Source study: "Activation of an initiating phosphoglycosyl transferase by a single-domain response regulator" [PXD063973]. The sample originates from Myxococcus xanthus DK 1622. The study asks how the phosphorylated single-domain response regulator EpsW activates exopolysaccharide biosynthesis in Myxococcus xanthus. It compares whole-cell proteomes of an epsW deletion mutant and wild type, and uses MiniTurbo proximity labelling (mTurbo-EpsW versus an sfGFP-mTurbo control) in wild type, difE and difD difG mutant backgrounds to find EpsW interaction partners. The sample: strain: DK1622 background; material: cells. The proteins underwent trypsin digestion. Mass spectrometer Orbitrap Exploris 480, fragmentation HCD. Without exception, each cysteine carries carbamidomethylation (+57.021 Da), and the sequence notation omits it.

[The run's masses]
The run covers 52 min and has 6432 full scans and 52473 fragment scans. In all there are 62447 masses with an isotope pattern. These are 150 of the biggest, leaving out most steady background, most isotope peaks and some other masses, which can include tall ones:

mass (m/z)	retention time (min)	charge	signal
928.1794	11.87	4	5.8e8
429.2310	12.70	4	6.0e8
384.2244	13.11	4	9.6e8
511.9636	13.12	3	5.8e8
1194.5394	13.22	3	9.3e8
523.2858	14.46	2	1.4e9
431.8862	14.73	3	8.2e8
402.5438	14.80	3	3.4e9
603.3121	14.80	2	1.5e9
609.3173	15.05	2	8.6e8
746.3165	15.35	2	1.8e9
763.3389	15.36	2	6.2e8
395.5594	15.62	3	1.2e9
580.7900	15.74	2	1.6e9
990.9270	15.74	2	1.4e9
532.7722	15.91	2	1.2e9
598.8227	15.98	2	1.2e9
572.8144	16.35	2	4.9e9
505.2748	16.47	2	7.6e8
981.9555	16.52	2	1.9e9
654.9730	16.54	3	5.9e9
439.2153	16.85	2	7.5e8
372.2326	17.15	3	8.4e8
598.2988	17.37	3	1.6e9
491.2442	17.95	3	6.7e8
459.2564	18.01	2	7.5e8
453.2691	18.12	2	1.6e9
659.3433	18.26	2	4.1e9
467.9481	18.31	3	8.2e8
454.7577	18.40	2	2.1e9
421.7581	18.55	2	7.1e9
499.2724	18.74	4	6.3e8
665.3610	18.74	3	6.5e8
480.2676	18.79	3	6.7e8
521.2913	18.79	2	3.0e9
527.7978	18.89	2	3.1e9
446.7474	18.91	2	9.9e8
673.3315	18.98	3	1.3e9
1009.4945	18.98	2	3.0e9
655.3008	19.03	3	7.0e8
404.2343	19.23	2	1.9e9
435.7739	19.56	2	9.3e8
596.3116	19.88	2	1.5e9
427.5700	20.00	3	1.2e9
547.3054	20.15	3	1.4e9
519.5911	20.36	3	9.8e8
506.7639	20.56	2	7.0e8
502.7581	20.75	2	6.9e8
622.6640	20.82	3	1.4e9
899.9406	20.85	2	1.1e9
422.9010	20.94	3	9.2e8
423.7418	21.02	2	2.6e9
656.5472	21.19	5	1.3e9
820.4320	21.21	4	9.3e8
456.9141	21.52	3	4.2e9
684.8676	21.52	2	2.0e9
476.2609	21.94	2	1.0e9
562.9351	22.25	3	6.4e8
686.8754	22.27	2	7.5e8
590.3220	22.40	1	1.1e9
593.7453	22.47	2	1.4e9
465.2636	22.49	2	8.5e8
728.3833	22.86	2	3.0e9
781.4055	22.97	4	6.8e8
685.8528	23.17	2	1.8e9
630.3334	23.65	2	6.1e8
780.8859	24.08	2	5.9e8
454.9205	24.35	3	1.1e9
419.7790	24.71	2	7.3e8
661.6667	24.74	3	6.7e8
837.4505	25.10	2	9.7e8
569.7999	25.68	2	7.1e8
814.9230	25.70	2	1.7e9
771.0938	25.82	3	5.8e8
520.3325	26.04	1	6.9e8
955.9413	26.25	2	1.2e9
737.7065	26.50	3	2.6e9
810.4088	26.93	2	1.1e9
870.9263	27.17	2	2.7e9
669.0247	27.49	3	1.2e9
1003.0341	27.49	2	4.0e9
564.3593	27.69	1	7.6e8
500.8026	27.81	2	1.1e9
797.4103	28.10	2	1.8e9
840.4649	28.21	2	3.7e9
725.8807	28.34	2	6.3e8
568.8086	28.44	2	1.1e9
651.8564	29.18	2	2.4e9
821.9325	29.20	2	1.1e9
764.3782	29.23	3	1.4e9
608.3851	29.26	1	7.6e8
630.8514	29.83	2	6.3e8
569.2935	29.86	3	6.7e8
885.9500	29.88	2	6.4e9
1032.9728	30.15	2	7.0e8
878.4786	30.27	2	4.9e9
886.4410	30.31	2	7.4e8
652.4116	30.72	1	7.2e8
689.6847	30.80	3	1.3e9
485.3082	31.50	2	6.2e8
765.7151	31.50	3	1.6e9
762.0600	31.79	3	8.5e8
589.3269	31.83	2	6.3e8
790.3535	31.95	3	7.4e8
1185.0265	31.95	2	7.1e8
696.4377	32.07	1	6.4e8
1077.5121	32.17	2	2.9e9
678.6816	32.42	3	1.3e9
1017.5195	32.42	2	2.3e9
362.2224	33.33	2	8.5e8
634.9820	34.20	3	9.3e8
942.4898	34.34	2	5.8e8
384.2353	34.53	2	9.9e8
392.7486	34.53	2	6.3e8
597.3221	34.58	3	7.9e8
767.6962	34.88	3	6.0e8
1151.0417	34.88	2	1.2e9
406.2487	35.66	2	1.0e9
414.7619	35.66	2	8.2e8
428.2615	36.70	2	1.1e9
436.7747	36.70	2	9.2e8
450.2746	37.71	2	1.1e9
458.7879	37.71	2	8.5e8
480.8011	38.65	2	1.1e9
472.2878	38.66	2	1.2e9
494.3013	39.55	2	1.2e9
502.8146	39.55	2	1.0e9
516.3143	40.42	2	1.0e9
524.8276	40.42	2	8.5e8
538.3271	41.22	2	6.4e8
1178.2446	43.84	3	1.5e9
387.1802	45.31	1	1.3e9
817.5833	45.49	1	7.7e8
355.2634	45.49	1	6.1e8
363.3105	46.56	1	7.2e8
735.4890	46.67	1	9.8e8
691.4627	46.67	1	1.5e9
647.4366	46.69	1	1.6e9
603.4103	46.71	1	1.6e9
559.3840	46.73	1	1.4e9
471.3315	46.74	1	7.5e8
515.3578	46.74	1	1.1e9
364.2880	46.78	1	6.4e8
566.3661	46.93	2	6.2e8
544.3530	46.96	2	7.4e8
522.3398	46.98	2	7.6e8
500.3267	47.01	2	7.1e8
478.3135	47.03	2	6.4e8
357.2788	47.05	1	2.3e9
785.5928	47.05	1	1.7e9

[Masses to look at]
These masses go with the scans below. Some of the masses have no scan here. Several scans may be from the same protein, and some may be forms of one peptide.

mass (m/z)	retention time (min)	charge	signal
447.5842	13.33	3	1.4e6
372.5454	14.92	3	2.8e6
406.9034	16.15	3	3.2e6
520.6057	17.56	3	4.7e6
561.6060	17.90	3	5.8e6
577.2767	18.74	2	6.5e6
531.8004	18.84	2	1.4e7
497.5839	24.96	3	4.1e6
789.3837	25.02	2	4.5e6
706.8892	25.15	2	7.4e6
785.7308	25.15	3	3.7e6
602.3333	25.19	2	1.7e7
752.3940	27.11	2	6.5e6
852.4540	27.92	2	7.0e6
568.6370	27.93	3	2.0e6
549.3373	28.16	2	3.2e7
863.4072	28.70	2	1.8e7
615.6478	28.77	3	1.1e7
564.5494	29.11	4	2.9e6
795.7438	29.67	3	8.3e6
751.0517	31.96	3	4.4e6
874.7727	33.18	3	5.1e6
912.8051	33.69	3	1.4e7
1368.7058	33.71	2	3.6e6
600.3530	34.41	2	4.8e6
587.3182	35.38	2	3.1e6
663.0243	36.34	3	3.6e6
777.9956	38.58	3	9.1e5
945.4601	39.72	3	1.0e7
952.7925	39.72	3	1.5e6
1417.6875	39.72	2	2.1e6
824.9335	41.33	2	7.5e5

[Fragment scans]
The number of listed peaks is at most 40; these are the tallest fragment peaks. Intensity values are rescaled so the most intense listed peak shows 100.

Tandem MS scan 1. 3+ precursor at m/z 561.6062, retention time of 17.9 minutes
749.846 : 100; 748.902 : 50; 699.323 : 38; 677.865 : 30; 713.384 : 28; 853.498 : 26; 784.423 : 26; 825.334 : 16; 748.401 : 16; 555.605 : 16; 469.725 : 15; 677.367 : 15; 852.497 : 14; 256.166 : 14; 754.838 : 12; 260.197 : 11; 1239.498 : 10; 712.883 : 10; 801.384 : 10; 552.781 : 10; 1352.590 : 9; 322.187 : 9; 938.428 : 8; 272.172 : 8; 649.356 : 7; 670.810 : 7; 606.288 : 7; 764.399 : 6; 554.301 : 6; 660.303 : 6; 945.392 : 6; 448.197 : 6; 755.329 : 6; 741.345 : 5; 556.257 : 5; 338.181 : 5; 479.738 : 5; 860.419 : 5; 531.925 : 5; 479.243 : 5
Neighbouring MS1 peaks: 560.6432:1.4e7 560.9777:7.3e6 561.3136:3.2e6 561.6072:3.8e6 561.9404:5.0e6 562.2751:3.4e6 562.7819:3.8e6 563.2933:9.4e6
Candidate sequences:
  ALTGEEQERDYMLK	fairly high
Protein: Alpha-2-macroglobulin (MXAN_2417, Q1D9N6)
What each peak is: y12^2+ (749.85); y11^2+ (699.32); precursor-H2O^3+ (555.61); y2 (260.20); y10^2+ (670.81); y9^2+ (606.29); y4 (554.30); b10-H2O^2+ (556.26)

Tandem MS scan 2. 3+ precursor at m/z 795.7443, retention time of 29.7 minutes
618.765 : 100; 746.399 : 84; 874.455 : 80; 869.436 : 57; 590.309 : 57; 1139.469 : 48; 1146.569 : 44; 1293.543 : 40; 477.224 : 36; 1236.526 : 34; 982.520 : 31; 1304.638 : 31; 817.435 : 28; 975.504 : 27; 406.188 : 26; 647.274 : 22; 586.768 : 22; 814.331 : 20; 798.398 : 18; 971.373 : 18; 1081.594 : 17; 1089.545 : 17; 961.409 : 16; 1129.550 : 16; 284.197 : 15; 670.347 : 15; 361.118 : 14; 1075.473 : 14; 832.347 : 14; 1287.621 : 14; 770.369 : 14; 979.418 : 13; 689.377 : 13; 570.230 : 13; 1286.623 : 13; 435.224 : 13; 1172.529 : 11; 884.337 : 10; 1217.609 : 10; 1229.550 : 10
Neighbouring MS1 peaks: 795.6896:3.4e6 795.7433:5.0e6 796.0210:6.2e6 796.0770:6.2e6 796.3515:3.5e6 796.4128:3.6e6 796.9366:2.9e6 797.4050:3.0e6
Candidate sequences:
  LVAEGEAQALVSAGNTGAGVLACAR	high
Protein: Phosphate acyltransferase (plsX, Q1D9B1)
What each peak is: y7 (746.40); y9 (874.46); b9 (869.44); y5 (590.31); y12 (1146.57); y4 (477.22); b10 (982.52); y14 (1304.64); y8 (817.44); y10 (975.50); y3 (406.19); b8 (798.40); b11 (1081.59); y11 (1089.55); y12-NH3 (1129.55); b3 (284.20); b7 (670.35); y14-NH3 (1287.62); y6 (689.38); y14-H2O (1286.62); y13 (1217.61)
Probably mixed in: ACEAEGLTFIGPPASAM[+15.9949]DSMGEK, charge 3, m/z 795.69; its peaks: b3 (361.12); b8 (832.35); b9 (979.42); y11 (1139.47); y12 (1236.53); y13 (1293.54)

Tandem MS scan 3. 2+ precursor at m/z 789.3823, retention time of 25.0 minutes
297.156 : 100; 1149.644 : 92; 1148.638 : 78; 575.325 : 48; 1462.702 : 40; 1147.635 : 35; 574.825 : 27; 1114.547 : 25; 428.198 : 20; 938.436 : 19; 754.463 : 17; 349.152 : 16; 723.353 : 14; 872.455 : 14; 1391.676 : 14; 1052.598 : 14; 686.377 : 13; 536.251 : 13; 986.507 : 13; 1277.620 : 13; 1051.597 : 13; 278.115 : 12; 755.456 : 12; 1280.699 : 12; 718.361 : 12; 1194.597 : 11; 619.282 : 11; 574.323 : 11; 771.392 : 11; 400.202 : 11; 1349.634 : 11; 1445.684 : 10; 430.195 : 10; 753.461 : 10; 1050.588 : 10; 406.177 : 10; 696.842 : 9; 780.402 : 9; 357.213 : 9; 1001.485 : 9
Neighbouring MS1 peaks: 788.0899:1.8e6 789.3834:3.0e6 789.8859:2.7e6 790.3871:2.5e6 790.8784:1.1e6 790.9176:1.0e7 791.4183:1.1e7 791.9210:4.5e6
Candidate sequences:
  IKDITDWNQYGGAP	high
Protein: Phosphate acyltransferase (plsX, Q1D9B1)
What each peak is: b13 (1462.70); b9 (1114.55); b7 (872.46); b12 (1391.68); b6 (686.38); b8 (986.51); b10 (1277.62); b13-NH3 (1445.68); b3 (357.21)

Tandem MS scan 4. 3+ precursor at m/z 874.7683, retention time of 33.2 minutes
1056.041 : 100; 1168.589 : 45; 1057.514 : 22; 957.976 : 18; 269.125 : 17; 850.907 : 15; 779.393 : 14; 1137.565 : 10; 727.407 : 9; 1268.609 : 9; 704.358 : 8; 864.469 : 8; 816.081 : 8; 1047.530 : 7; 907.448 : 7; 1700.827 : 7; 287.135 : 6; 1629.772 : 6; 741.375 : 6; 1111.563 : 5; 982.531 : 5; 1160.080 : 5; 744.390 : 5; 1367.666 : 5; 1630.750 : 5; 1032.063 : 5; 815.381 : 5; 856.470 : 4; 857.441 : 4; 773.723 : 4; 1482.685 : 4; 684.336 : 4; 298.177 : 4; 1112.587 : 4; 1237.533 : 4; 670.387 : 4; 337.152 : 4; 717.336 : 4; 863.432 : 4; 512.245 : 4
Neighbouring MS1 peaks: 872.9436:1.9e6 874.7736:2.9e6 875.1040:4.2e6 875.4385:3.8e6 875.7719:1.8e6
Candidate sequences:
  GTQPQPVTIAFDVMGTDHGPAEVVR	high
Protein: Phosphate acyltransferase (plsX, Q1D9B1)
What each peak is: y20^2+ (1056.04); y22^2+ (1168.59); y18^2+ (957.98); b3-H2O (269.13); y16^2+ (850.91); y22^3+ (779.39); y11 (1137.57); y7 (727.41); y12 (1268.61); y8 (864.47); y20-NH3^2+ (1047.53); y17^2+ (907.45); y16 (1700.83); b3 (287.14); y15 (1629.77); y21-NH3^2+ (1111.56); y22-NH3^2+ (1160.08); y13 (1367.67); y15^2+ (815.38); y14 (1482.69); y13^2+ (684.34); int. PVT (298.18); y6 (670.39); b5 (512.25)

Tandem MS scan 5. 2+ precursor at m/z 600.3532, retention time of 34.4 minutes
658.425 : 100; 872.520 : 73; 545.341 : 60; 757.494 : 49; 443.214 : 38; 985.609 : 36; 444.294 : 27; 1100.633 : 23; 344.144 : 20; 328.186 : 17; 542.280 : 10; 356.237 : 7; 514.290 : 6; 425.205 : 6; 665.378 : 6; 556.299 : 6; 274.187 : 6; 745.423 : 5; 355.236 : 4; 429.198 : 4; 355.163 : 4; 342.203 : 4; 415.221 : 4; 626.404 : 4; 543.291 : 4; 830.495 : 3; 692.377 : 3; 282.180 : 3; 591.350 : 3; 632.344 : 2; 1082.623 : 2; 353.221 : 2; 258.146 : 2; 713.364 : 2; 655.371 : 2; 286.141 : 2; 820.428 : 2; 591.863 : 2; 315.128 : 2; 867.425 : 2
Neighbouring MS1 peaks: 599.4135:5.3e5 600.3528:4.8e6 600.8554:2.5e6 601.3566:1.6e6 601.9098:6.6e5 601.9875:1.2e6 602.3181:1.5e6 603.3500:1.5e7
Candidate sequences:
  VDLDVLTGIVR	high
Protein: YdhG-like domain-containing protein (MXAN_2489, Q1D9G5)
What each peak is: y6 (658.43); y8 (872.52); y5 (545.34); y7 (757.49); b4 (443.21); y9 (985.61); y4 (444.29); y10 (1100.63); int. DLD (344.14); b3 (328.19); b5 (542.28); a5 (514.29); b4-H2O (425.21); y2 (274.19); a4 (415.22); precursor-H2O^2+ (591.35); y10-H2O (1082.62); b6 (655.37)

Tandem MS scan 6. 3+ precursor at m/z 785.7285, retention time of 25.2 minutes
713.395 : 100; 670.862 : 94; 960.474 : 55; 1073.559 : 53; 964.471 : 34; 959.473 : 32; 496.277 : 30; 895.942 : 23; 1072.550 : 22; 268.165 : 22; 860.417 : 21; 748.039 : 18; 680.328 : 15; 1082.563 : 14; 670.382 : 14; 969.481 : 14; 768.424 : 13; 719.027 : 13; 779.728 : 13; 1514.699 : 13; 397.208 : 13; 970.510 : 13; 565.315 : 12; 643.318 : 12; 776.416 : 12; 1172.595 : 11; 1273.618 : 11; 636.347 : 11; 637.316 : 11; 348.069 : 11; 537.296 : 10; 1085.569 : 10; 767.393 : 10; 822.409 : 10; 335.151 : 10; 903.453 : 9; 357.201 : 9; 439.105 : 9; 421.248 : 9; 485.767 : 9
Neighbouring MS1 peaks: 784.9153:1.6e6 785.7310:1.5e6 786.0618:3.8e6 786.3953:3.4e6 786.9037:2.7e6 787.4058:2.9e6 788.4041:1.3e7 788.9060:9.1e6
Candidate sequences:
  ISVQHAADFIGMDEKPGEALAR	fairly high
Protein: Phosphate acyltransferase (plsX, Q1D9B1)
What each peak is: y7 (713.40); y18^2+ (964.47); y17^2+ (895.94); y16^2+ (860.42); y21^3+ (748.04); b10 (1082.56); b9 (969.48); y20^3+ (719.03); precursor-H2O^3+ (779.73); b14 (1514.70); b5 (565.32); y12 (1273.62); b6 (636.35); y12^2+ (637.32); y10 (1085.57); y14^2+ (767.39); b8 (822.41); y7^2+ (357.20); y8^2+ (421.25); y9^2+ (485.77)

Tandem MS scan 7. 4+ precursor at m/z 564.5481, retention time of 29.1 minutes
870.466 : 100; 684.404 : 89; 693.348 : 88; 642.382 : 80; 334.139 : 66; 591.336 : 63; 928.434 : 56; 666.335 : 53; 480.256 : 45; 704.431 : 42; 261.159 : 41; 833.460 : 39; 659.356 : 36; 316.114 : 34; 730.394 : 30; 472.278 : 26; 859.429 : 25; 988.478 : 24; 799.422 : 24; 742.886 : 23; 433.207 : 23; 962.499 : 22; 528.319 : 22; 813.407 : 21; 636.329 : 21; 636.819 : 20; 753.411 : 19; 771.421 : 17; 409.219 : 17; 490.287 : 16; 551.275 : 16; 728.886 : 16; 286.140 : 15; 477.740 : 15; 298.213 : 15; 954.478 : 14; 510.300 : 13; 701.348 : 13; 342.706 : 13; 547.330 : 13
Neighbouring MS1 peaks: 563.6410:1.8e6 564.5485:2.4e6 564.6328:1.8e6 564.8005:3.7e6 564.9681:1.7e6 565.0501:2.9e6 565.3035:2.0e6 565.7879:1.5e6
Candidate sequences:
  LSEMKDIHFIGNVEGIDIPK	fairly high
Protein: Phosphate acyltransferase (plsX, Q1D9B1)
What each peak is: b12^2+ (693.35); y6 (642.38); y13^3+ (480.26); y4 (472.28); b13^2+ (742.89); b11^2+ (636.33); y7-H2O (753.41); y7 (771.42); b9^2+ (551.28); int. VEG (286.14); b8^2+ (477.74); b8 (954.48)
Probably mixed in: KANLTMAEELTELTK, charge 3, m/z 564.64; its peaks: y4 (490.29); b5 (528.32); y5 (591.34); b6 (659.36); b7 (730.39); y7 (833.46); b9 (988.48)

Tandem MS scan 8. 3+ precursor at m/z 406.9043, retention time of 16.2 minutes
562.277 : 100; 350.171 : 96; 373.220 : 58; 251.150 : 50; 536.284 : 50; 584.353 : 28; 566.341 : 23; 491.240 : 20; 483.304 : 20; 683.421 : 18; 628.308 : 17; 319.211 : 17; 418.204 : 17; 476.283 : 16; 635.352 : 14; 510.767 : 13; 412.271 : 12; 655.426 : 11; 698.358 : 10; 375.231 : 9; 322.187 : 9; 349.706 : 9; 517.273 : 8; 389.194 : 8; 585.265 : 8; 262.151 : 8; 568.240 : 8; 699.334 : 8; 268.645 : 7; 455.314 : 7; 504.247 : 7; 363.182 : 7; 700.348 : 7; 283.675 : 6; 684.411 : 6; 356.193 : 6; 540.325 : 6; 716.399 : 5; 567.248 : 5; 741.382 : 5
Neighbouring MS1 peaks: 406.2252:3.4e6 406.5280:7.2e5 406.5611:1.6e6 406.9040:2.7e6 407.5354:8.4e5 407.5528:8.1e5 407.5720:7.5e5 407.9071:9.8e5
Candidate sequences:
  RAALATVYPTR	high
Protein: Phosphate acyltransferase (plsX, Q1D9B1)
What each peak is: y3 (373.22); y4 (536.28); b6 (584.35); b6-H2O (566.34); b5 (483.30); b7 (683.42); y5 (635.35); b4 (412.27); a7 (655.43); y4^2+ (268.65); b6-H2O^2+ (283.68); y3-NH3 (356.19)

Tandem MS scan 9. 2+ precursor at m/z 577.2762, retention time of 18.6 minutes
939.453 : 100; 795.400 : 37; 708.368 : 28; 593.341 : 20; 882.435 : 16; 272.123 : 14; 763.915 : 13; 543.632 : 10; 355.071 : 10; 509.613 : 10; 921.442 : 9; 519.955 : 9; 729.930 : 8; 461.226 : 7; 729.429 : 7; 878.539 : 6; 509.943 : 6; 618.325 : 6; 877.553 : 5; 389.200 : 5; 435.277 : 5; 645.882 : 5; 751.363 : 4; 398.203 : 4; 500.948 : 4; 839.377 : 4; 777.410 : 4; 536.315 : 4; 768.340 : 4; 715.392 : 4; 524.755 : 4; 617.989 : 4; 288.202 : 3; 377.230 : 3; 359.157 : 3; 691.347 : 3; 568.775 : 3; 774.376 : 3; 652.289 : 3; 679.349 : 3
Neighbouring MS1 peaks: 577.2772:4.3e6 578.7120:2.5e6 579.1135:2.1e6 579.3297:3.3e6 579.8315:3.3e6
Candidate sequences:
  DVGSSN[+0.9840]GTFIR	high
Protein: FHA domain protein (MXAN_3201, Q1D7H1)
What each peak is: y9 (939.45); y7 (795.40); y6 (708.37); y5 (593.34); y8 (882.44); b3 (272.12); y9-H2O (921.44); y9-H2O^2+ (461.23); y7-H2O^2+ (389.20); y3 (435.28); y7^2+ (398.20); y4 (536.32); y2 (288.20); b4 (359.16); y6-NH3 (691.35); precursor-NH3^2+ (568.78)

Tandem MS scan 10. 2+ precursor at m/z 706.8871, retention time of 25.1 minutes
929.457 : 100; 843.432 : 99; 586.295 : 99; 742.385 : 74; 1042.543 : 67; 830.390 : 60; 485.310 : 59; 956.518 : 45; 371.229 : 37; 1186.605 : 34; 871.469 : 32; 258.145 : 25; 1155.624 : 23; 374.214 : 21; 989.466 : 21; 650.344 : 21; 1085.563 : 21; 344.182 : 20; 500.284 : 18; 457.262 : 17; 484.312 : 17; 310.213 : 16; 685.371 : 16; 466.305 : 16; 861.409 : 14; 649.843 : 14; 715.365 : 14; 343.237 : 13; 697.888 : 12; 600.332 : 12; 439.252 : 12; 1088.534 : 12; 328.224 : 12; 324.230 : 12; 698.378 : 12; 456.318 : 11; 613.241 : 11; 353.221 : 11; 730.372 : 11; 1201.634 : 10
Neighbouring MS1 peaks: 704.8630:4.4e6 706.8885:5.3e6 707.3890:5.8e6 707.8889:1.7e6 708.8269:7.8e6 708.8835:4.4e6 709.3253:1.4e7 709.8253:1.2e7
Candidate sequences:
  LLTELTGVPDAQR	fairly high
Protein: dITP/XTP pyrophosphatase (MXAN_2005, Q1DAT3)
What each peak is: y8 (843.43); y5 (586.30); y7 (742.39); y9 (956.52); y11 (1186.61); y3 (374.21); y12^2+ (650.34); y10 (1085.56); int. LTE (344.18); b4 (457.26); b3-H2O (310.21); y6 (685.37); precursor-H2O^2+ (697.89); b4-H2O (439.25); b3 (328.22); precursor-NH3^2+ (698.38)
Probably mixed in: GTVLLVDDDPAVAK, charge 2, m/z 706.89; its peaks: b3 (258.15); b4 (371.23); b5 (484.31); y5 (485.31); y6 (600.33); y7 (715.37); y8 (830.39); y9 (929.46); y10 (1042.54); y11 (1155.62)

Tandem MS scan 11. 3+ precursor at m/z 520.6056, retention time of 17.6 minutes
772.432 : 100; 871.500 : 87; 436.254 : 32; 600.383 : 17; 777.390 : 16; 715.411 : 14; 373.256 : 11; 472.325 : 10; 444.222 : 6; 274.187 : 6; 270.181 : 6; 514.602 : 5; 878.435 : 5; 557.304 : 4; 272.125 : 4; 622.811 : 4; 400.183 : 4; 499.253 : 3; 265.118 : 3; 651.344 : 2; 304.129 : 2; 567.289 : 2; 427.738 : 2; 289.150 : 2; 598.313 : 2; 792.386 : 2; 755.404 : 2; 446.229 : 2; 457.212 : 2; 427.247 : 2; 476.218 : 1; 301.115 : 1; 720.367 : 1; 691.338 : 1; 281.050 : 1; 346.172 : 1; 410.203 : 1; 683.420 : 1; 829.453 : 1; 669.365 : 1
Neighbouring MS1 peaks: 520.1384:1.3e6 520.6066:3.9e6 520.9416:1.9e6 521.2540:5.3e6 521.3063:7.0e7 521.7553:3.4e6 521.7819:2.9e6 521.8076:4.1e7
Candidate sequences:
  QGLQLEVTSKDEGR	fairly high
Protein: Alpha-2-macroglobulin (MXAN_2417, Q1D9N6)
What each peak is: precursor-H2O^3+ (514.60); y11-NH3^2+ (622.81); b6-H2O (651.34); y10^2+ (567.29); y7 (792.39); y8^2+ (446.23); y4 (476.22); y6 (691.34); y6^2+ (346.17); b4-NH3 (410.20); b6 (669.37)
Probably mixed in: YTGYLPDGR, charge 2, m/z 521.25; its peaks: b2 (265.12); y4 (444.22); y5 (557.30); y6 (720.37); y7 (777.39); y8 (878.44)

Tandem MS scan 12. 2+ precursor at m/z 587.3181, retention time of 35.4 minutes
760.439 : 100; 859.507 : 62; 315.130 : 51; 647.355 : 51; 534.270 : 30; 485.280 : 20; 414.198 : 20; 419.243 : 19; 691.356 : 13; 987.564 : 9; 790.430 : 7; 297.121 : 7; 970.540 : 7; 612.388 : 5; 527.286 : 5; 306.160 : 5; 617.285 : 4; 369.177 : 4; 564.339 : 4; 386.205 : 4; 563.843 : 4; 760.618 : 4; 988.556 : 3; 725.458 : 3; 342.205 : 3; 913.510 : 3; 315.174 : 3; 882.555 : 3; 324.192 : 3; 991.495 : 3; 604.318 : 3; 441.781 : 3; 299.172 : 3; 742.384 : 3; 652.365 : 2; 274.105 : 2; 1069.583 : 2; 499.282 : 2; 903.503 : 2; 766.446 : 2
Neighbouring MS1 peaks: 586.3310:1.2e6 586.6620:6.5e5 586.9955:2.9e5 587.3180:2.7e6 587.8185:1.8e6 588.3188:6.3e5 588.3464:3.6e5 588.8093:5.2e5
Candidate sequences:
  DAQVLLDLMR	high
Protein: YdhG-like domain-containing protein (MXAN_2489, Q1D9G5)
What each peak is: y6 (760.44); y7 (859.51); b3 (315.13); y5 (647.36); y4 (534.27); y8-H2O^2+ (485.28); b4 (414.20); y3 (419.24); y8 (987.56); b3-H2O (297.12); y8-NH3 (970.54); b5 (527.29); y2 (306.16); a4 (386.21); int. LLD (342.21); y5-H2O^2+ (315.17); int. AQV (299.17)

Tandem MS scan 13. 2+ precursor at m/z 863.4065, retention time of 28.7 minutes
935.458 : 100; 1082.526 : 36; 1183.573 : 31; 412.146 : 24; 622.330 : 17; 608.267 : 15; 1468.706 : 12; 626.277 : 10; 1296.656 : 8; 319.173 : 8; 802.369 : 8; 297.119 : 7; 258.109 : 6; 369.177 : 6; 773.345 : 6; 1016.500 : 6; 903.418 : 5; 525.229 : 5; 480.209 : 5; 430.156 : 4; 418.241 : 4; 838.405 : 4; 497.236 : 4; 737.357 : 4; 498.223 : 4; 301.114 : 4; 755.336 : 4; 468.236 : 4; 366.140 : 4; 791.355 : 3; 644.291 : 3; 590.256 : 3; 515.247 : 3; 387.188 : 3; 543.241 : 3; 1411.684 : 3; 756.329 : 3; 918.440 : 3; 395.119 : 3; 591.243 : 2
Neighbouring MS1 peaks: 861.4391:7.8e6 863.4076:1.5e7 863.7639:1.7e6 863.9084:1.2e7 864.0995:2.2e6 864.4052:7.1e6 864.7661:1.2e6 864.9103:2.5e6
Candidate sequences:
  EQGDLTFPTDGFVSGR	high
Protein: FHA domain protein (MXAN_3201, Q1D7H1)
What each peak is: y9 (935.46); y10 (1082.53); y11 (1183.57); b4-H2O (412.15); y6 (622.33); y14 (1468.71); b6-H2O (626.28); y12 (1296.66); y3 (319.17); b3-H2O (297.12); b2 (258.11); b7-H2O (773.35); b5-H2O (525.23); b4 (430.16); y4 (418.24); y8 (838.41); y7 (737.36); int. QGD (301.11); y9^2+ (468.24); b7 (791.36); b6 (644.29); a5 (515.25); int. GDLT (387.19); b5 (543.24); y13 (1411.68)

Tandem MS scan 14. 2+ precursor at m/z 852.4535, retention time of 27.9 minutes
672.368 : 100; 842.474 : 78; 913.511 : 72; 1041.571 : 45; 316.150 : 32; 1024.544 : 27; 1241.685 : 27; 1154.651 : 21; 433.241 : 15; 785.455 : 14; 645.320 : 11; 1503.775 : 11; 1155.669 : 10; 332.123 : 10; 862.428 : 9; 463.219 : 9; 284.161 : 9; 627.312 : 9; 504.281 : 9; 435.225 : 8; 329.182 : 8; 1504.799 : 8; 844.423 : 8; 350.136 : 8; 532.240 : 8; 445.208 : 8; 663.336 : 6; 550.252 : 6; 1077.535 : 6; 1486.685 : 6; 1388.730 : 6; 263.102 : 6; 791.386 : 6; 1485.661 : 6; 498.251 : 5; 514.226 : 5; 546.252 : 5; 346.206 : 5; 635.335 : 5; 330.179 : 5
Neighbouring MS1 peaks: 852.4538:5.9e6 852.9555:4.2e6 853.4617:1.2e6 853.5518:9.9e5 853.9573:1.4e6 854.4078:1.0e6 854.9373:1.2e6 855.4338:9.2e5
Candidate sequences:
  TVDFSLQAGLPAASQAK	high
Protein: Alpha-2-macroglobulin (MXAN_2417, Q1D9N6)
What each peak is: y7 (672.37); y9 (842.47); y10 (913.51); y11 (1041.57); b3 (316.15); y11-NH3 (1024.54); y13 (1241.69); y12 (1154.65); y4 (433.24); y8 (785.46); b6-H2O (645.32); y15 (1503.78); int. DFS-H2O (332.12); b8 (862.43); b4 (463.22); y5 (504.28); a4 (435.23); y3-NH3 (329.18); b8-H2O (844.42); int. DFS (350.14); b5-H2O (532.24); b4-H2O (445.21); b6 (663.34); b5 (550.25); int. DF (263.10); b7 (791.39); y3 (346.21)

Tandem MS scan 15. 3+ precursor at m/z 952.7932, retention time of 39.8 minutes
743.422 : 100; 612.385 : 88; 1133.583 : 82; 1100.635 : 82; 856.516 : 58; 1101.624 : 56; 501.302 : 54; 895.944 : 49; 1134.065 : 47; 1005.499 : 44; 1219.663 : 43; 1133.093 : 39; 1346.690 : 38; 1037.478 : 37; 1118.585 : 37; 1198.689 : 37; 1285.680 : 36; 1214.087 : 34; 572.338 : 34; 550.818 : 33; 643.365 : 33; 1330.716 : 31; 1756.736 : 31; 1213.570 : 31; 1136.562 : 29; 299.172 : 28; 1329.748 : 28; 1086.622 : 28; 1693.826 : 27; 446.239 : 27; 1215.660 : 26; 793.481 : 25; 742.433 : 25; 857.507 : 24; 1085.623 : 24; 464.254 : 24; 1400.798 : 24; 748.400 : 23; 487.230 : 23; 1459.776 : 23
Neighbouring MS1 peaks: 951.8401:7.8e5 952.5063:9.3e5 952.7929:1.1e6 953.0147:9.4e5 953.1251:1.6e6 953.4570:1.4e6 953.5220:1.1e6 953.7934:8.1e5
Candidate sequences:
  DTLTCGQQADISLTDDPFIMPLQVR plus a sodium ion in place of a proton (+21.982 Da), site not determined	low
Protein: FHA domain protein (MXAN_3201, Q1D7H1), if the peptide is right
What each peak is: y6 (743.42); y5 (612.39); y20^2+ (1133.58); y9 (1100.64); y7 (856.52); y9^2+ (550.82); b16 (1756.74); y21^2+ (1213.57); y10 (1215.66)

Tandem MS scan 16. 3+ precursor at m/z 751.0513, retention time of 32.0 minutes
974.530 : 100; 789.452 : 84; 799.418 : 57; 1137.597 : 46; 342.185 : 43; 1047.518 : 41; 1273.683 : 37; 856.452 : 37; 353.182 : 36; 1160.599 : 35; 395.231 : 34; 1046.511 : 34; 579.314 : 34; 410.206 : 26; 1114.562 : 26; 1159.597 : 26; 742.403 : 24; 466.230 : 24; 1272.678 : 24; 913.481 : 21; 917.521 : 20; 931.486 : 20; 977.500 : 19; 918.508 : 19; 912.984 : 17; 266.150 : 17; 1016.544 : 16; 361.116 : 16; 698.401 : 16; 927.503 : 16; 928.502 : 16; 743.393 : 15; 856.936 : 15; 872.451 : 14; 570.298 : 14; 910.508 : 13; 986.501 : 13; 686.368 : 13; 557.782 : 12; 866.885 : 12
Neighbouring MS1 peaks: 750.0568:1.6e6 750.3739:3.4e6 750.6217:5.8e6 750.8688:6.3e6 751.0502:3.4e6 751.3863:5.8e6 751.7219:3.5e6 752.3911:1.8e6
Against scan 3, the neutral mass is about 673.38 Da heavier. Recurring here: scan 3's b6, b7, b8 and b9.
Candidate sequences:
  IKDITDWNQYGGAPILGFDK	fairly high
Protein: Phosphate acyltransferase (plsX, Q1D9B1)
What each peak is: y10 (974.53); y7 (789.45); y11 (1137.60); y7^2+ (395.23); y5 (579.31); b9 (1114.56); y4 (466.23); b17-H2O^2+ M+1 (913.48); y9 (917.52); b17-H2O^2+ (912.98); b7 (872.45); b8 (986.50); b6 (686.37); b9^2+ (557.78)

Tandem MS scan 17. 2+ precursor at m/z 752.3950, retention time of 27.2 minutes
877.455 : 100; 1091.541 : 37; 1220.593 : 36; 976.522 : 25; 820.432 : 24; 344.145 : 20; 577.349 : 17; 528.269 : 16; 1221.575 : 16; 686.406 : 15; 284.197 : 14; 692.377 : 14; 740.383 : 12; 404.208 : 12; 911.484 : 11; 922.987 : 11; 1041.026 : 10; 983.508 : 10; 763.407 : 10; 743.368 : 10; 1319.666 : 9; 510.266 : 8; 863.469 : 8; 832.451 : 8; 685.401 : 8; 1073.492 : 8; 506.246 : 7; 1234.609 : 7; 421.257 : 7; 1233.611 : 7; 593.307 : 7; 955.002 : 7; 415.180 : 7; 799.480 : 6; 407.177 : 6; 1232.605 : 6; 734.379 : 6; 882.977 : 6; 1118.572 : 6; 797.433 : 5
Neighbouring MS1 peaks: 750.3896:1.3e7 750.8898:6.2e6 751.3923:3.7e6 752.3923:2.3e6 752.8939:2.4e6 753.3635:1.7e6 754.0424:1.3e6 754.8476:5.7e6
Candidate sequences:
  LAVEDVGGAN[+0.9840]GVFVR	high
Protein: FHA domain protein (MXAN_3201, Q1D7H1)
What each peak is: y9 (877.46); y11 (1091.54); y12 (1220.59); y10 (976.52); y8 (820.43); int. VED (344.15); y5 (577.35); b5 (528.27); b3 (284.20); y6 (692.38); y7 (763.41); y13 (1319.67); y3 (421.26); int. AVED (415.18)

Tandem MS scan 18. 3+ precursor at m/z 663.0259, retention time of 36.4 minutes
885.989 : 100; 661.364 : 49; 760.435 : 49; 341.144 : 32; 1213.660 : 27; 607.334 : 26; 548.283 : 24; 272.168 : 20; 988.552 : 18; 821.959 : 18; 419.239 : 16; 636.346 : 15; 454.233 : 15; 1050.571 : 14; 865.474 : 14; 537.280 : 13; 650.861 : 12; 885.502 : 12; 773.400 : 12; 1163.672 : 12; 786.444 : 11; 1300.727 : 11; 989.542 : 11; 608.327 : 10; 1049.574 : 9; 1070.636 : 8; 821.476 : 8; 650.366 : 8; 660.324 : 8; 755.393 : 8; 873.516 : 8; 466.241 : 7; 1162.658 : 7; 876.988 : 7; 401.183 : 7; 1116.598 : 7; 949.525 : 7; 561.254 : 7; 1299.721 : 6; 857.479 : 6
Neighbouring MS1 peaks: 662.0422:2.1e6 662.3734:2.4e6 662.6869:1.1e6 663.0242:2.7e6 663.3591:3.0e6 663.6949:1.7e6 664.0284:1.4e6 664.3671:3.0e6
Candidate sequences:
  AVSTSDVLPQDIVIEFPR with an M+1 precursor	high
Protein: Alpha-2-macroglobulin (MXAN_2417, Q1D9N6)
What each peak is: y5 (661.36); y6 (760.44); int. PQD (341.14); y10 (1213.66); y10^2+ (607.33); y4 (548.28); y2 (272.17); y8 (988.55); y3 (419.24); int. LPQD (454.23); b8 (773.40); b7 (660.32); b8-H2O (755.39); y7 (873.52); y9 (1116.60); b6 (561.25)

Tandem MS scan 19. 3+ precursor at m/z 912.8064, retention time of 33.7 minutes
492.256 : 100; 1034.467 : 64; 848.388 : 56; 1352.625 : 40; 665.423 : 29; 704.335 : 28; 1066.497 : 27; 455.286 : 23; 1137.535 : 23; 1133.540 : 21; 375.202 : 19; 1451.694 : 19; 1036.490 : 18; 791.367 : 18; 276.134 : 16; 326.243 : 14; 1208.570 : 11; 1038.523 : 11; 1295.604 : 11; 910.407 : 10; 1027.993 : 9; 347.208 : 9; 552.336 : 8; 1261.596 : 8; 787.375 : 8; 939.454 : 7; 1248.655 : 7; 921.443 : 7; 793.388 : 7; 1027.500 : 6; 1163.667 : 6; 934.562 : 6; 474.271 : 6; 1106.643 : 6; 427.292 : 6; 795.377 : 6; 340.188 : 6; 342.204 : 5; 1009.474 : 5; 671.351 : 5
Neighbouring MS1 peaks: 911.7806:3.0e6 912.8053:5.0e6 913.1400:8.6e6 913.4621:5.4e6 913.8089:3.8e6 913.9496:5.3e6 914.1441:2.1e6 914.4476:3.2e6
Candidate sequences:
  LVLEPIPTAATGPGGTQVWGSPDPGYR	high
Protein: FHA domain protein (MXAN_3201, Q1D7H1)
What each peak is: y4 (492.26); y9 (1034.47); y8 (848.39); b6 (665.42); y6 (704.34); b4 (455.29); y10 (1133.54); y21^2+ (1036.49); y7 (791.37); b3 (326.24); b5 (552.34); y11 (1261.60); y15^2+ (787.38); b12 (1163.67); b9 (934.56); b11 (1106.64); a4 (427.29); int. LEP (340.19); int. VLE (342.20)
Probably mixed in: GAFVVGSAAGVDFVMGDAR, charge 2, m/z 913.44; its peaks: b3 (276.13); b4 (375.20); b5 (474.27); y7 (795.38); y8 (910.41); y9 (1009.47); y10 (1066.50); y11 (1137.54); y12 (1208.57); y13 (1295.60); y14 (1352.63); y15 (1451.69)

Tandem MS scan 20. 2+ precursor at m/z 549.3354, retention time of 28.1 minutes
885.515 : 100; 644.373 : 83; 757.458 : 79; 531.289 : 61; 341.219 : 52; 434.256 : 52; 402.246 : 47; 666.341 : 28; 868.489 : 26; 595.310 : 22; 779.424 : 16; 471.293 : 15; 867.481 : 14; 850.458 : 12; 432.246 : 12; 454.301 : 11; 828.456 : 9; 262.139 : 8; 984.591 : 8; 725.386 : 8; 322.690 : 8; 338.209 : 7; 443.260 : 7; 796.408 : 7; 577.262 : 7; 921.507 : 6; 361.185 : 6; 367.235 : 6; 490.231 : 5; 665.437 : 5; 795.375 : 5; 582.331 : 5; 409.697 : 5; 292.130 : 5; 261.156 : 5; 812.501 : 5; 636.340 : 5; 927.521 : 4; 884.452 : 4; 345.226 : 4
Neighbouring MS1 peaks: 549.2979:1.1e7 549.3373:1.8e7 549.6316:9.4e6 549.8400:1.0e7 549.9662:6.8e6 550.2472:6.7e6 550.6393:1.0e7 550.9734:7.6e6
Candidate sequences:
  LVQLLEGGLR	high
Protein: FHA domain protein (MXAN_3201, Q1D7H1)
What each peak is: y8 (885.52); y6 (644.37); y7 (757.46); y5 (531.29); b3 (341.22); y8-H2O^2+ (434.26); y4 (402.25); y8-NH3 (868.49); b4 (454.30); y9 (984.59); y6^2+ (322.69); y8^2+ (443.26); y3 (345.23)
Probably mixed in: IVNEPTAAALAYGLDK, charge 3, m/z 549.30; its peaks: y2 (262.14); y4 (432.25); y5 (595.31); y6 (666.34); b7 (725.39); y9 (921.51)

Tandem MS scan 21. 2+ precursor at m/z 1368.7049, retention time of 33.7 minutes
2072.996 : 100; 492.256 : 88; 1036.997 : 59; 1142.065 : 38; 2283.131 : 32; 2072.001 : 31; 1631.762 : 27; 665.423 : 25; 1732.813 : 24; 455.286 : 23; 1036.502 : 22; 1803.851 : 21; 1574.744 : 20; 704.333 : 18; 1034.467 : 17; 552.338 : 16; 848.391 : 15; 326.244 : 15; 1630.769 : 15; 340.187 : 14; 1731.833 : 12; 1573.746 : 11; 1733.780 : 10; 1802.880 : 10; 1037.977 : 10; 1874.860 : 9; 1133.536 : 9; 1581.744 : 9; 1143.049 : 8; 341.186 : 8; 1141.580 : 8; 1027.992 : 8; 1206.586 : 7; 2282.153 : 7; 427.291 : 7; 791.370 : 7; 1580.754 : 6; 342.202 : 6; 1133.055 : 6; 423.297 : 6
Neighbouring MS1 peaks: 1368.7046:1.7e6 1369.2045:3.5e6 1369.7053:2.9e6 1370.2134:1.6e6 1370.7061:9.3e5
The same neutral mass as scan 19, in a different charge state and at about the same time. Shared peaks include scan 19's b6, y4, y6, y7, y8, y9, y10 and y21^2+.
Candidate sequences:
  LVLEPIPTAATGPGGTQVWGSPDPGYR	high
Protein: FHA domain protein (MXAN_3201, Q1D7H1)
What each peak is: y4 (492.26); y21 (2072.00); y16 M+1 (1631.76); b6 (665.42); b4 (455.29); y21^2+ (1036.50); y15 M+1 (1574.74); y6 (704.33); y9 (1034.47); b5 (552.34); y8 (848.39); b3 (326.24); y16 (1630.77); int. LEP (340.19); y17 (1731.83); y15 (1573.75); y18 (1802.88); y10 (1133.54); y23^2+ (1141.58); y21-NH3^2+ (1027.99); y23 (2282.15); a4 (427.29); y7 (791.37); int. VLE (342.20); y23-NH3^2+ (1133.06)

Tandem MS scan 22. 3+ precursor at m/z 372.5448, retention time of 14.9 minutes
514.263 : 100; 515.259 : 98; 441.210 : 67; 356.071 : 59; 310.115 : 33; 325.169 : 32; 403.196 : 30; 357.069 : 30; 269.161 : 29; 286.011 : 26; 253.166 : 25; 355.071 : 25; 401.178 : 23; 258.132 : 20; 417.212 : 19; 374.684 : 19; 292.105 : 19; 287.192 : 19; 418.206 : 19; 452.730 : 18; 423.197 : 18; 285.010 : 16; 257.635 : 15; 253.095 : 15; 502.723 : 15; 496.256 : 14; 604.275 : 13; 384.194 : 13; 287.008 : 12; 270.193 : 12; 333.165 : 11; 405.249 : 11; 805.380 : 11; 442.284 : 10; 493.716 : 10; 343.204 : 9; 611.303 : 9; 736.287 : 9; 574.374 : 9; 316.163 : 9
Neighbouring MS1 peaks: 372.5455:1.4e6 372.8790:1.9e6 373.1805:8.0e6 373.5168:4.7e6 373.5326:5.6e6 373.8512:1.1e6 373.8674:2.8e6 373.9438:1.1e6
Candidate sequences:
  LKYPVPQDR	fairly high
Protein: Alpha-2-macroglobulin (MXAN_2417, Q1D9N6)
What each peak is: y4 (515.26); y3-NH3 (401.18); y4^2+ (258.13); y3 (418.21); b3 (405.25)

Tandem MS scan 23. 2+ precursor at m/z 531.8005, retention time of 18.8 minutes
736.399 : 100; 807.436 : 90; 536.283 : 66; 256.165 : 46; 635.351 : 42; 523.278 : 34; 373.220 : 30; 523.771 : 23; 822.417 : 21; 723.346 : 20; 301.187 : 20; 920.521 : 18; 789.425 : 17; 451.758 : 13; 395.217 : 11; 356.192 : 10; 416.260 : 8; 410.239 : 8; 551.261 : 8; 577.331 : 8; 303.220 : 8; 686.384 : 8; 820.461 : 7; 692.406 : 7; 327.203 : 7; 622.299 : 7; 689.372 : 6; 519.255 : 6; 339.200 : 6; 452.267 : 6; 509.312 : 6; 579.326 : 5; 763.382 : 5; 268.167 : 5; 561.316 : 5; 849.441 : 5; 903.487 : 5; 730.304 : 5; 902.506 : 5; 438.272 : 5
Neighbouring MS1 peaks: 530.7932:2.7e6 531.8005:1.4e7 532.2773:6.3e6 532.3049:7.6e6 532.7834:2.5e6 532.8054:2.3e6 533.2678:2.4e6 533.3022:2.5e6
Against scan 8, the neutral mass is about 156.10 Da lighter. The peaks in common include scan 8's y3, y4 and y5. Shifted by that mass: scan 8's b4 to 256.17 (b3 here), b5 to 327.20 (b4 here).
Candidate sequences:
  AALATVYPTR	high
Protein: Phosphate acyltransferase (plsX, Q1D9B1)
What each peak is: y6 (736.40); y7 (807.44); y4 (536.28); b3 (256.17); y5 (635.35); y3 (373.22); y8 (920.52); y7-H2O (789.43); y8-H2O^2+ (451.76); y7-H2O^2+ (395.22); y3-NH3 (356.19); b5-H2O (410.24); b4 (327.20); y4-NH3 (519.26); b6-H2O (509.31); y8-NH3 (903.49); y8-H2O (902.51)

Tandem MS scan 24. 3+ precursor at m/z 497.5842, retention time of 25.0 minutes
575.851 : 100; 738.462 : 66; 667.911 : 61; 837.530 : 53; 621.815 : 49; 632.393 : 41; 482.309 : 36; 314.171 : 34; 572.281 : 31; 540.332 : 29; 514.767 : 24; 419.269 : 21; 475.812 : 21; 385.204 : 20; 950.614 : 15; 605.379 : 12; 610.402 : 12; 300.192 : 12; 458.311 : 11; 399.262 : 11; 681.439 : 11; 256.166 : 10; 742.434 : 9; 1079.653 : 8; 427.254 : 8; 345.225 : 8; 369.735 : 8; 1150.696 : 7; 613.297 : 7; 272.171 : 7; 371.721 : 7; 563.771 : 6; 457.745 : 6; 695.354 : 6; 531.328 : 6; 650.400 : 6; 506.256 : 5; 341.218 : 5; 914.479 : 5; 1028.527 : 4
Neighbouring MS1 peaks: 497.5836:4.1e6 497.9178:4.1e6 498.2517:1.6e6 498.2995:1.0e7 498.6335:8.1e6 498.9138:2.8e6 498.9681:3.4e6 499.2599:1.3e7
Candidate sequences:
  TFVDNGDHFLIGR	high
Protein: FHA domain protein (MXAN_3201, Q1D7H1)
What each peak is: y11^2+ (621.82); y10^2+ (572.28); y9^2+ (514.77); y5 (605.38); y4 (458.31); y6 (742.43); y3 (345.23); y11-NH3^2+ (613.30); y6^2+ (371.72); y10-NH3^2+ (563.77); y8^2+ (457.75); y12^2+ (695.35); y9-NH3^2+ (506.26); y8 (914.48); y9 (1028.53)

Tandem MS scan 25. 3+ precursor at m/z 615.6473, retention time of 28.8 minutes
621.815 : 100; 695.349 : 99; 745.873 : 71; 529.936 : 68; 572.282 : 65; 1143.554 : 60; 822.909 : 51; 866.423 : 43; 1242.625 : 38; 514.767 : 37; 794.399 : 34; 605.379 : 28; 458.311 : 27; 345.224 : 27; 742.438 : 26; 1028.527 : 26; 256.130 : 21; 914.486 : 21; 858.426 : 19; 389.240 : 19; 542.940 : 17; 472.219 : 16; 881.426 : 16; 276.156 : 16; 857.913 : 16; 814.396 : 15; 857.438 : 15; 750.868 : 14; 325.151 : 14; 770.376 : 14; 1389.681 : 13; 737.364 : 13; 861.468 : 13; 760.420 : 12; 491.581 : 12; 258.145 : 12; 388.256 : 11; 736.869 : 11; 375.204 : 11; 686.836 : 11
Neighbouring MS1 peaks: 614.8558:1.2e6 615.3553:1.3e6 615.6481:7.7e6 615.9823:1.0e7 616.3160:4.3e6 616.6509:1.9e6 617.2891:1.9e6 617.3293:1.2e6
Against scan 24, the neutral mass is about 354.19 Da heavier. Shared peaks include scan 24's y5, y6, y8, y9, y9^2+, y10^2+, y11^2+ and y12^2+.
Candidate sequences:
  LSGPTFVDNGDHFLIGR	high
Protein: FHA domain protein (MXAN_3201, Q1D7H1)
What each peak is: y11^2+ (621.82); y12^2+ (695.35); y13^2+ (745.87); y14^3+ (529.94); y10^2+ (572.28); y10 (1143.55); y15^2+ (822.91); y16^2+ (866.42); y11 (1242.63); y9^2+ (514.77); y14^2+ (794.40); y5 (605.38); y4 (458.31); y3 (345.22); y6 (742.44); y9 (1028.53); int. GPT (256.13); y8 (914.49); y16-NH3^2+ (857.91); y15-NH3^2+ (814.40); y12 (1389.68); y13-NH3^2+ (737.36); b3 (258.15); y13-H2O^2+ (736.87); y12-NH3^2+ (686.84)

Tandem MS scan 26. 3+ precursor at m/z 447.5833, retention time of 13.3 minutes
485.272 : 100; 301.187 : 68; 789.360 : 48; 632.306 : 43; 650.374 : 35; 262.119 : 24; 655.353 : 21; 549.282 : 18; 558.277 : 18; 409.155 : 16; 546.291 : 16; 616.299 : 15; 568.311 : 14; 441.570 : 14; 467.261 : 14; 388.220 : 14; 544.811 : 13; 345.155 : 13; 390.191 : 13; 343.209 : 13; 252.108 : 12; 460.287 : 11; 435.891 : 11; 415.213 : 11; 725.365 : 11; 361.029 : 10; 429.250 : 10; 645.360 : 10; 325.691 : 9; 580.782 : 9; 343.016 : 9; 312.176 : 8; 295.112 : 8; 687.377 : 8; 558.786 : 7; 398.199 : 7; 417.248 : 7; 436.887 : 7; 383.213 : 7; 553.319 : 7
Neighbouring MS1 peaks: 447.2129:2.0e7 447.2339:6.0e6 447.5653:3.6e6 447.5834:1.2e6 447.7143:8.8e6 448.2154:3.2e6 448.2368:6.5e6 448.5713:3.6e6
Candidate sequences:
  VVRADGGPESVVR	low
Protein: FHA domain protein (MXAN_3201, Q1D7H1), if the peptide is right
What each peak is: b7 (655.35); precursor-H2O^3+ (441.57); y4 (460.29)
Probably mixed in: NFM[+15.9949]PSPGK, charge 2, m/z 447.21; its peaks: b2 (262.12); y3 (301.19); y4 (388.22); b3 (409.16); y5 (485.27); y6 (632.31)

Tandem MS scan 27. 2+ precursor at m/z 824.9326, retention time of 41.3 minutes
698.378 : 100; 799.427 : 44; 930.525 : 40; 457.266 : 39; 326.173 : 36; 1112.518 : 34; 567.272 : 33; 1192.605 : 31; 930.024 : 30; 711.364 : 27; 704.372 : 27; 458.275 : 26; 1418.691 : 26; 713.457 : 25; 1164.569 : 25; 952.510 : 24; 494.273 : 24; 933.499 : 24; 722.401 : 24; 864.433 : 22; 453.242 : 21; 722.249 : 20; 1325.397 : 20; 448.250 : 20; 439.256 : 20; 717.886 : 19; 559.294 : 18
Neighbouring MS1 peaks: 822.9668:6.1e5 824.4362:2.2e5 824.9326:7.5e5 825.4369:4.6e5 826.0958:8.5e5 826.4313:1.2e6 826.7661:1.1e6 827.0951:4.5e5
Candidate sequences: unidentified

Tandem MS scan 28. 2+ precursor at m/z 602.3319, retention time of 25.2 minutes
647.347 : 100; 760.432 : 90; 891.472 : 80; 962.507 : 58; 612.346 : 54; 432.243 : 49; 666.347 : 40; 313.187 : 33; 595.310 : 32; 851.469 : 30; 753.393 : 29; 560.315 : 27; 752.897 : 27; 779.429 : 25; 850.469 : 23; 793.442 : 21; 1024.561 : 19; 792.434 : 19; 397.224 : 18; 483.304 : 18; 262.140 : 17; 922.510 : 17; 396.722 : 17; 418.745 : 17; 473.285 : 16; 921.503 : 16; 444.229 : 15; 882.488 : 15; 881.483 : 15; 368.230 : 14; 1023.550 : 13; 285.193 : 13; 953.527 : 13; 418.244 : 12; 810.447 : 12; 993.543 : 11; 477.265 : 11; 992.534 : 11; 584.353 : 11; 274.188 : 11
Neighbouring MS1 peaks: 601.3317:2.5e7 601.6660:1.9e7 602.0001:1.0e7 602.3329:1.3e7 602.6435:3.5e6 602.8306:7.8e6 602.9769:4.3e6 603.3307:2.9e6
Candidate sequences:
  AGLAMLSSGIQR	high
Protein: Phosphate acyltransferase (plsX, Q1D9B1)
What each peak is: y6 (647.35); y7 (760.43); y8 (891.47); y9 (962.51); b4 (313.19); y5 (560.32); y4 (473.29); b5 (444.23); a4 (285.19)
Probably mixed in: RIVNEPTAAALAYGLDK, charge 3, m/z 601.33; its peaks: y2 (262.14); y4 (432.24); b4 (483.30); y5 (595.31); b5 (612.35); y6 (666.35); y7 (779.43); b7 (810.45); y8 (850.47); b8 (881.48); y9 (921.50)

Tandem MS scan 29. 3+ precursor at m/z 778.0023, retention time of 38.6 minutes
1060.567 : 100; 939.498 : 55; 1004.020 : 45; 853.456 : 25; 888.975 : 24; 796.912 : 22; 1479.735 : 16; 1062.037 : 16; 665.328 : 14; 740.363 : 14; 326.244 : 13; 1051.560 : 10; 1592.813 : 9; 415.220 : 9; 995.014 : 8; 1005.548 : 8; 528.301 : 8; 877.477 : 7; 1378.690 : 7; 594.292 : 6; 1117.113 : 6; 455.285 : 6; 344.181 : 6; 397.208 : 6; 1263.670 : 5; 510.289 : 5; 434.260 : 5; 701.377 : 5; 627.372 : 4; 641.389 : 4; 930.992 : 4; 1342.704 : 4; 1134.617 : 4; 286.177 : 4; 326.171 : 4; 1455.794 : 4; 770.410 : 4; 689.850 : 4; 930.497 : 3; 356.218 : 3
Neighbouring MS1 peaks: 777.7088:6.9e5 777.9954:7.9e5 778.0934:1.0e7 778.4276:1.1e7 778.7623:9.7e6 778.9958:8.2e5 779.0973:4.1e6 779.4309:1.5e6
Candidate sequences: unassigned
Seems to contain ions of: VILETALLTDEEKVIACSLSK, charge 3, m/z 778.09; its peaks: b3 (326.24); y4 (434.26); b4 (455.29); y5 (594.29); b6 (627.37); y6 (665.33); y8 (877.48); y10 (1134.62); y11 (1263.67); y12 (1378.69); b13 (1455.79); y13 (1479.74); y14 (1592.81)

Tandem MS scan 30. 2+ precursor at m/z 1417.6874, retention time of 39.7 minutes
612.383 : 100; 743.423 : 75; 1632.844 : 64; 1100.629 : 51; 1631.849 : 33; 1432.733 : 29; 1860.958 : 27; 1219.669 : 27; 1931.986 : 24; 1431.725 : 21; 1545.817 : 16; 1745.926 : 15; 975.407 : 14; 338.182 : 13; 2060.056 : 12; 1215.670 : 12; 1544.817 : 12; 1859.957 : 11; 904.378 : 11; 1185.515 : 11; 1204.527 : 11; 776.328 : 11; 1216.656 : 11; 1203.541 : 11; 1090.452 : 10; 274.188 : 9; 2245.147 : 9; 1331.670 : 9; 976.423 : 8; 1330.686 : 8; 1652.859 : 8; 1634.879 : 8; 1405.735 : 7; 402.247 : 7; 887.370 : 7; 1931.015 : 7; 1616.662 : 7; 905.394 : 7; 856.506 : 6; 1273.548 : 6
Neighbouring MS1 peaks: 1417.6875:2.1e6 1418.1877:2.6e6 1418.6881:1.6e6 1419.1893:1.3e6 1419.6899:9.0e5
Candidate sequences:
  DTLTCGQQADISLTDDPFIMPLQVR	high
Protein: FHA domain protein (MXAN_3201, Q1D7H1)
What each peak is: y5 (612.38); y6 (743.42); y14 M+1 (1632.84); y9 (1100.63); y14 (1631.85); y12 M+1 (1432.73); y12 (1431.73); y13 M+1 (1545.82); b9 (975.41); y10 (1215.67); y13 (1544.82); y16 (1859.96); b8 (904.38); b11-H2O (1185.52); b7 (776.33); b11 (1203.54); b10 (1090.45); y2 (274.19); y11 (1330.69); y3 (402.25); b8-NH3 (887.37); y17 (1931.02); y7 (856.51); b12-NH3 (1273.55)

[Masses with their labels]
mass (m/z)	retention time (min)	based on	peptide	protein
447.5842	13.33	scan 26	VVRADGGPESVVR (uncertain)	FHA domain protein (Q1D7H1), if the peptide is right
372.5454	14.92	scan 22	LKYPVPQDR	Alpha-2-macroglobulin (Q1D9N6)
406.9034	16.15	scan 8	RAALATVYPTR	plsX
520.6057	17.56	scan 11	QGLQLEVTSKDEGR	Alpha-2-macroglobulin (Q1D9N6)
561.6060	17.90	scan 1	ALTGEEQERDYMLK	Alpha-2-macroglobulin (Q1D9N6)
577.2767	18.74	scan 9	DVGSSN[+0.9840]GTFIR	FHA domain protein (Q1D7H1)
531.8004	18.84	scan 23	AALATVYPTR	plsX
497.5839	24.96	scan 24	TFVDNGDHFLIGR	FHA domain protein (Q1D7H1)
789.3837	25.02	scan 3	IKDITDWNQYGGAP	plsX
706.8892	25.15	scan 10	LLTELTGVPDAQR	dITP/XTP pyrophosphatase (Q1DAT3)
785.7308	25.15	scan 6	ISVQHAADFIGMDEKPGEALAR	plsX
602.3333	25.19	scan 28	AGLAMLSSGIQR	plsX
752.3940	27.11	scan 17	LAVEDVGGAN[+0.9840]GVFVR	FHA domain protein (Q1D7H1)
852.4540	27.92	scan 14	TVDFSLQAGLPAASQAK	Alpha-2-macroglobulin (Q1D9N6)
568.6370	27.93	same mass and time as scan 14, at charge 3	TVDFSLQAGLPAASQAK	Alpha-2-macroglobulin (Q1D9N6)
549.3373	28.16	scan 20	LVQLLEGGLR	FHA domain protein (Q1D7H1)
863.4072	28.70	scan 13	EQGDLTFPTDGFVSGR	FHA domain protein (Q1D7H1)
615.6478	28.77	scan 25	LSGPTFVDNGDHFLIGR	FHA domain protein (Q1D7H1)
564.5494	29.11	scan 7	LSEMKDIHFIGNVEGIDIPK	plsX
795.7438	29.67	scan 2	LVAEGEAQALVSAGNTGAGVLACAR	plsX
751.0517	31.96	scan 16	IKDITDWNQYGGAPILGFDK	plsX
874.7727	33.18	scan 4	GTQPQPVTIAFDVMGTDHGPAEVVR	plsX
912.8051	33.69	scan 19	LVLEPIPTAATGPGGTQVWGSPDPGYR	FHA domain protein (Q1D7H1)
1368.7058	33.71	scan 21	LVLEPIPTAATGPGGTQVWGSPDPGYR	FHA domain protein (Q1D7H1)
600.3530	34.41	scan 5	VDLDVLTGIVR	YdhG-like domain-containing protein (Q1D9G5)
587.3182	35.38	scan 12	DAQVLLDLMR	YdhG-like domain-containing protein (Q1D9G5)
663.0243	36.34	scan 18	AVSTSDVLPQDIVIEFPR with an M+1 precursor	Alpha-2-macroglobulin (Q1D9N6)
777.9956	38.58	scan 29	not assigned	-
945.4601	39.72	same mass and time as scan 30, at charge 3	DTLTCGQQADISLTDDPFIMPLQVR	FHA domain protein (Q1D7H1)
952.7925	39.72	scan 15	DTLTCGQQADISLTDDPFIMPLQVR with a sodium ion in place of a proton (+21.982 Da) (unlocalised) (only a guess)	FHA domain protein (Q1D7H1), if the peptide is right
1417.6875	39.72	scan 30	DTLTCGQQADISLTDDPFIMPLQVR	FHA domain protein (Q1D7H1)
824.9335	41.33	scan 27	not assigned	-

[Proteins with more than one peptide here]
- Scans 1, 11, 14, 18 and 22: 5 peptides of Alpha-2-macroglobulin (MXAN_2417, Q1D9N6). These scans cover residues 80-97, 250-266, 1509-1517, 1580-1593 and 1728-1741 of its 1913 residues.
- Scans 2, 3, 4, 6, 7, 8, 16, 23 and 28: 9 peptides of Phosphate acyltransferase (plsX, Q1D9B1). These scans cover residues 3-27, 64-85, 97-121, 131-141, 213-232 and 275-306 of its 345 residues.
- Scans 5 and 12: 2 peptides of YdhG-like domain-containing protein (MXAN_2489, Q1D9G5). These scans cover residues 28-37 and 117-127 of its 145 residues.
- Scans 9, 13, 17, 19, 20, 21, 24, 25 and 30: 8 peptides of FHA domain protein (MXAN_3201, Q1D7H1). These scans cover residues 66-90, 98-112, 132-158, 161-170, 186-201 and 216-243 of its 255 residues. Scans 15 and 26 may belong here too.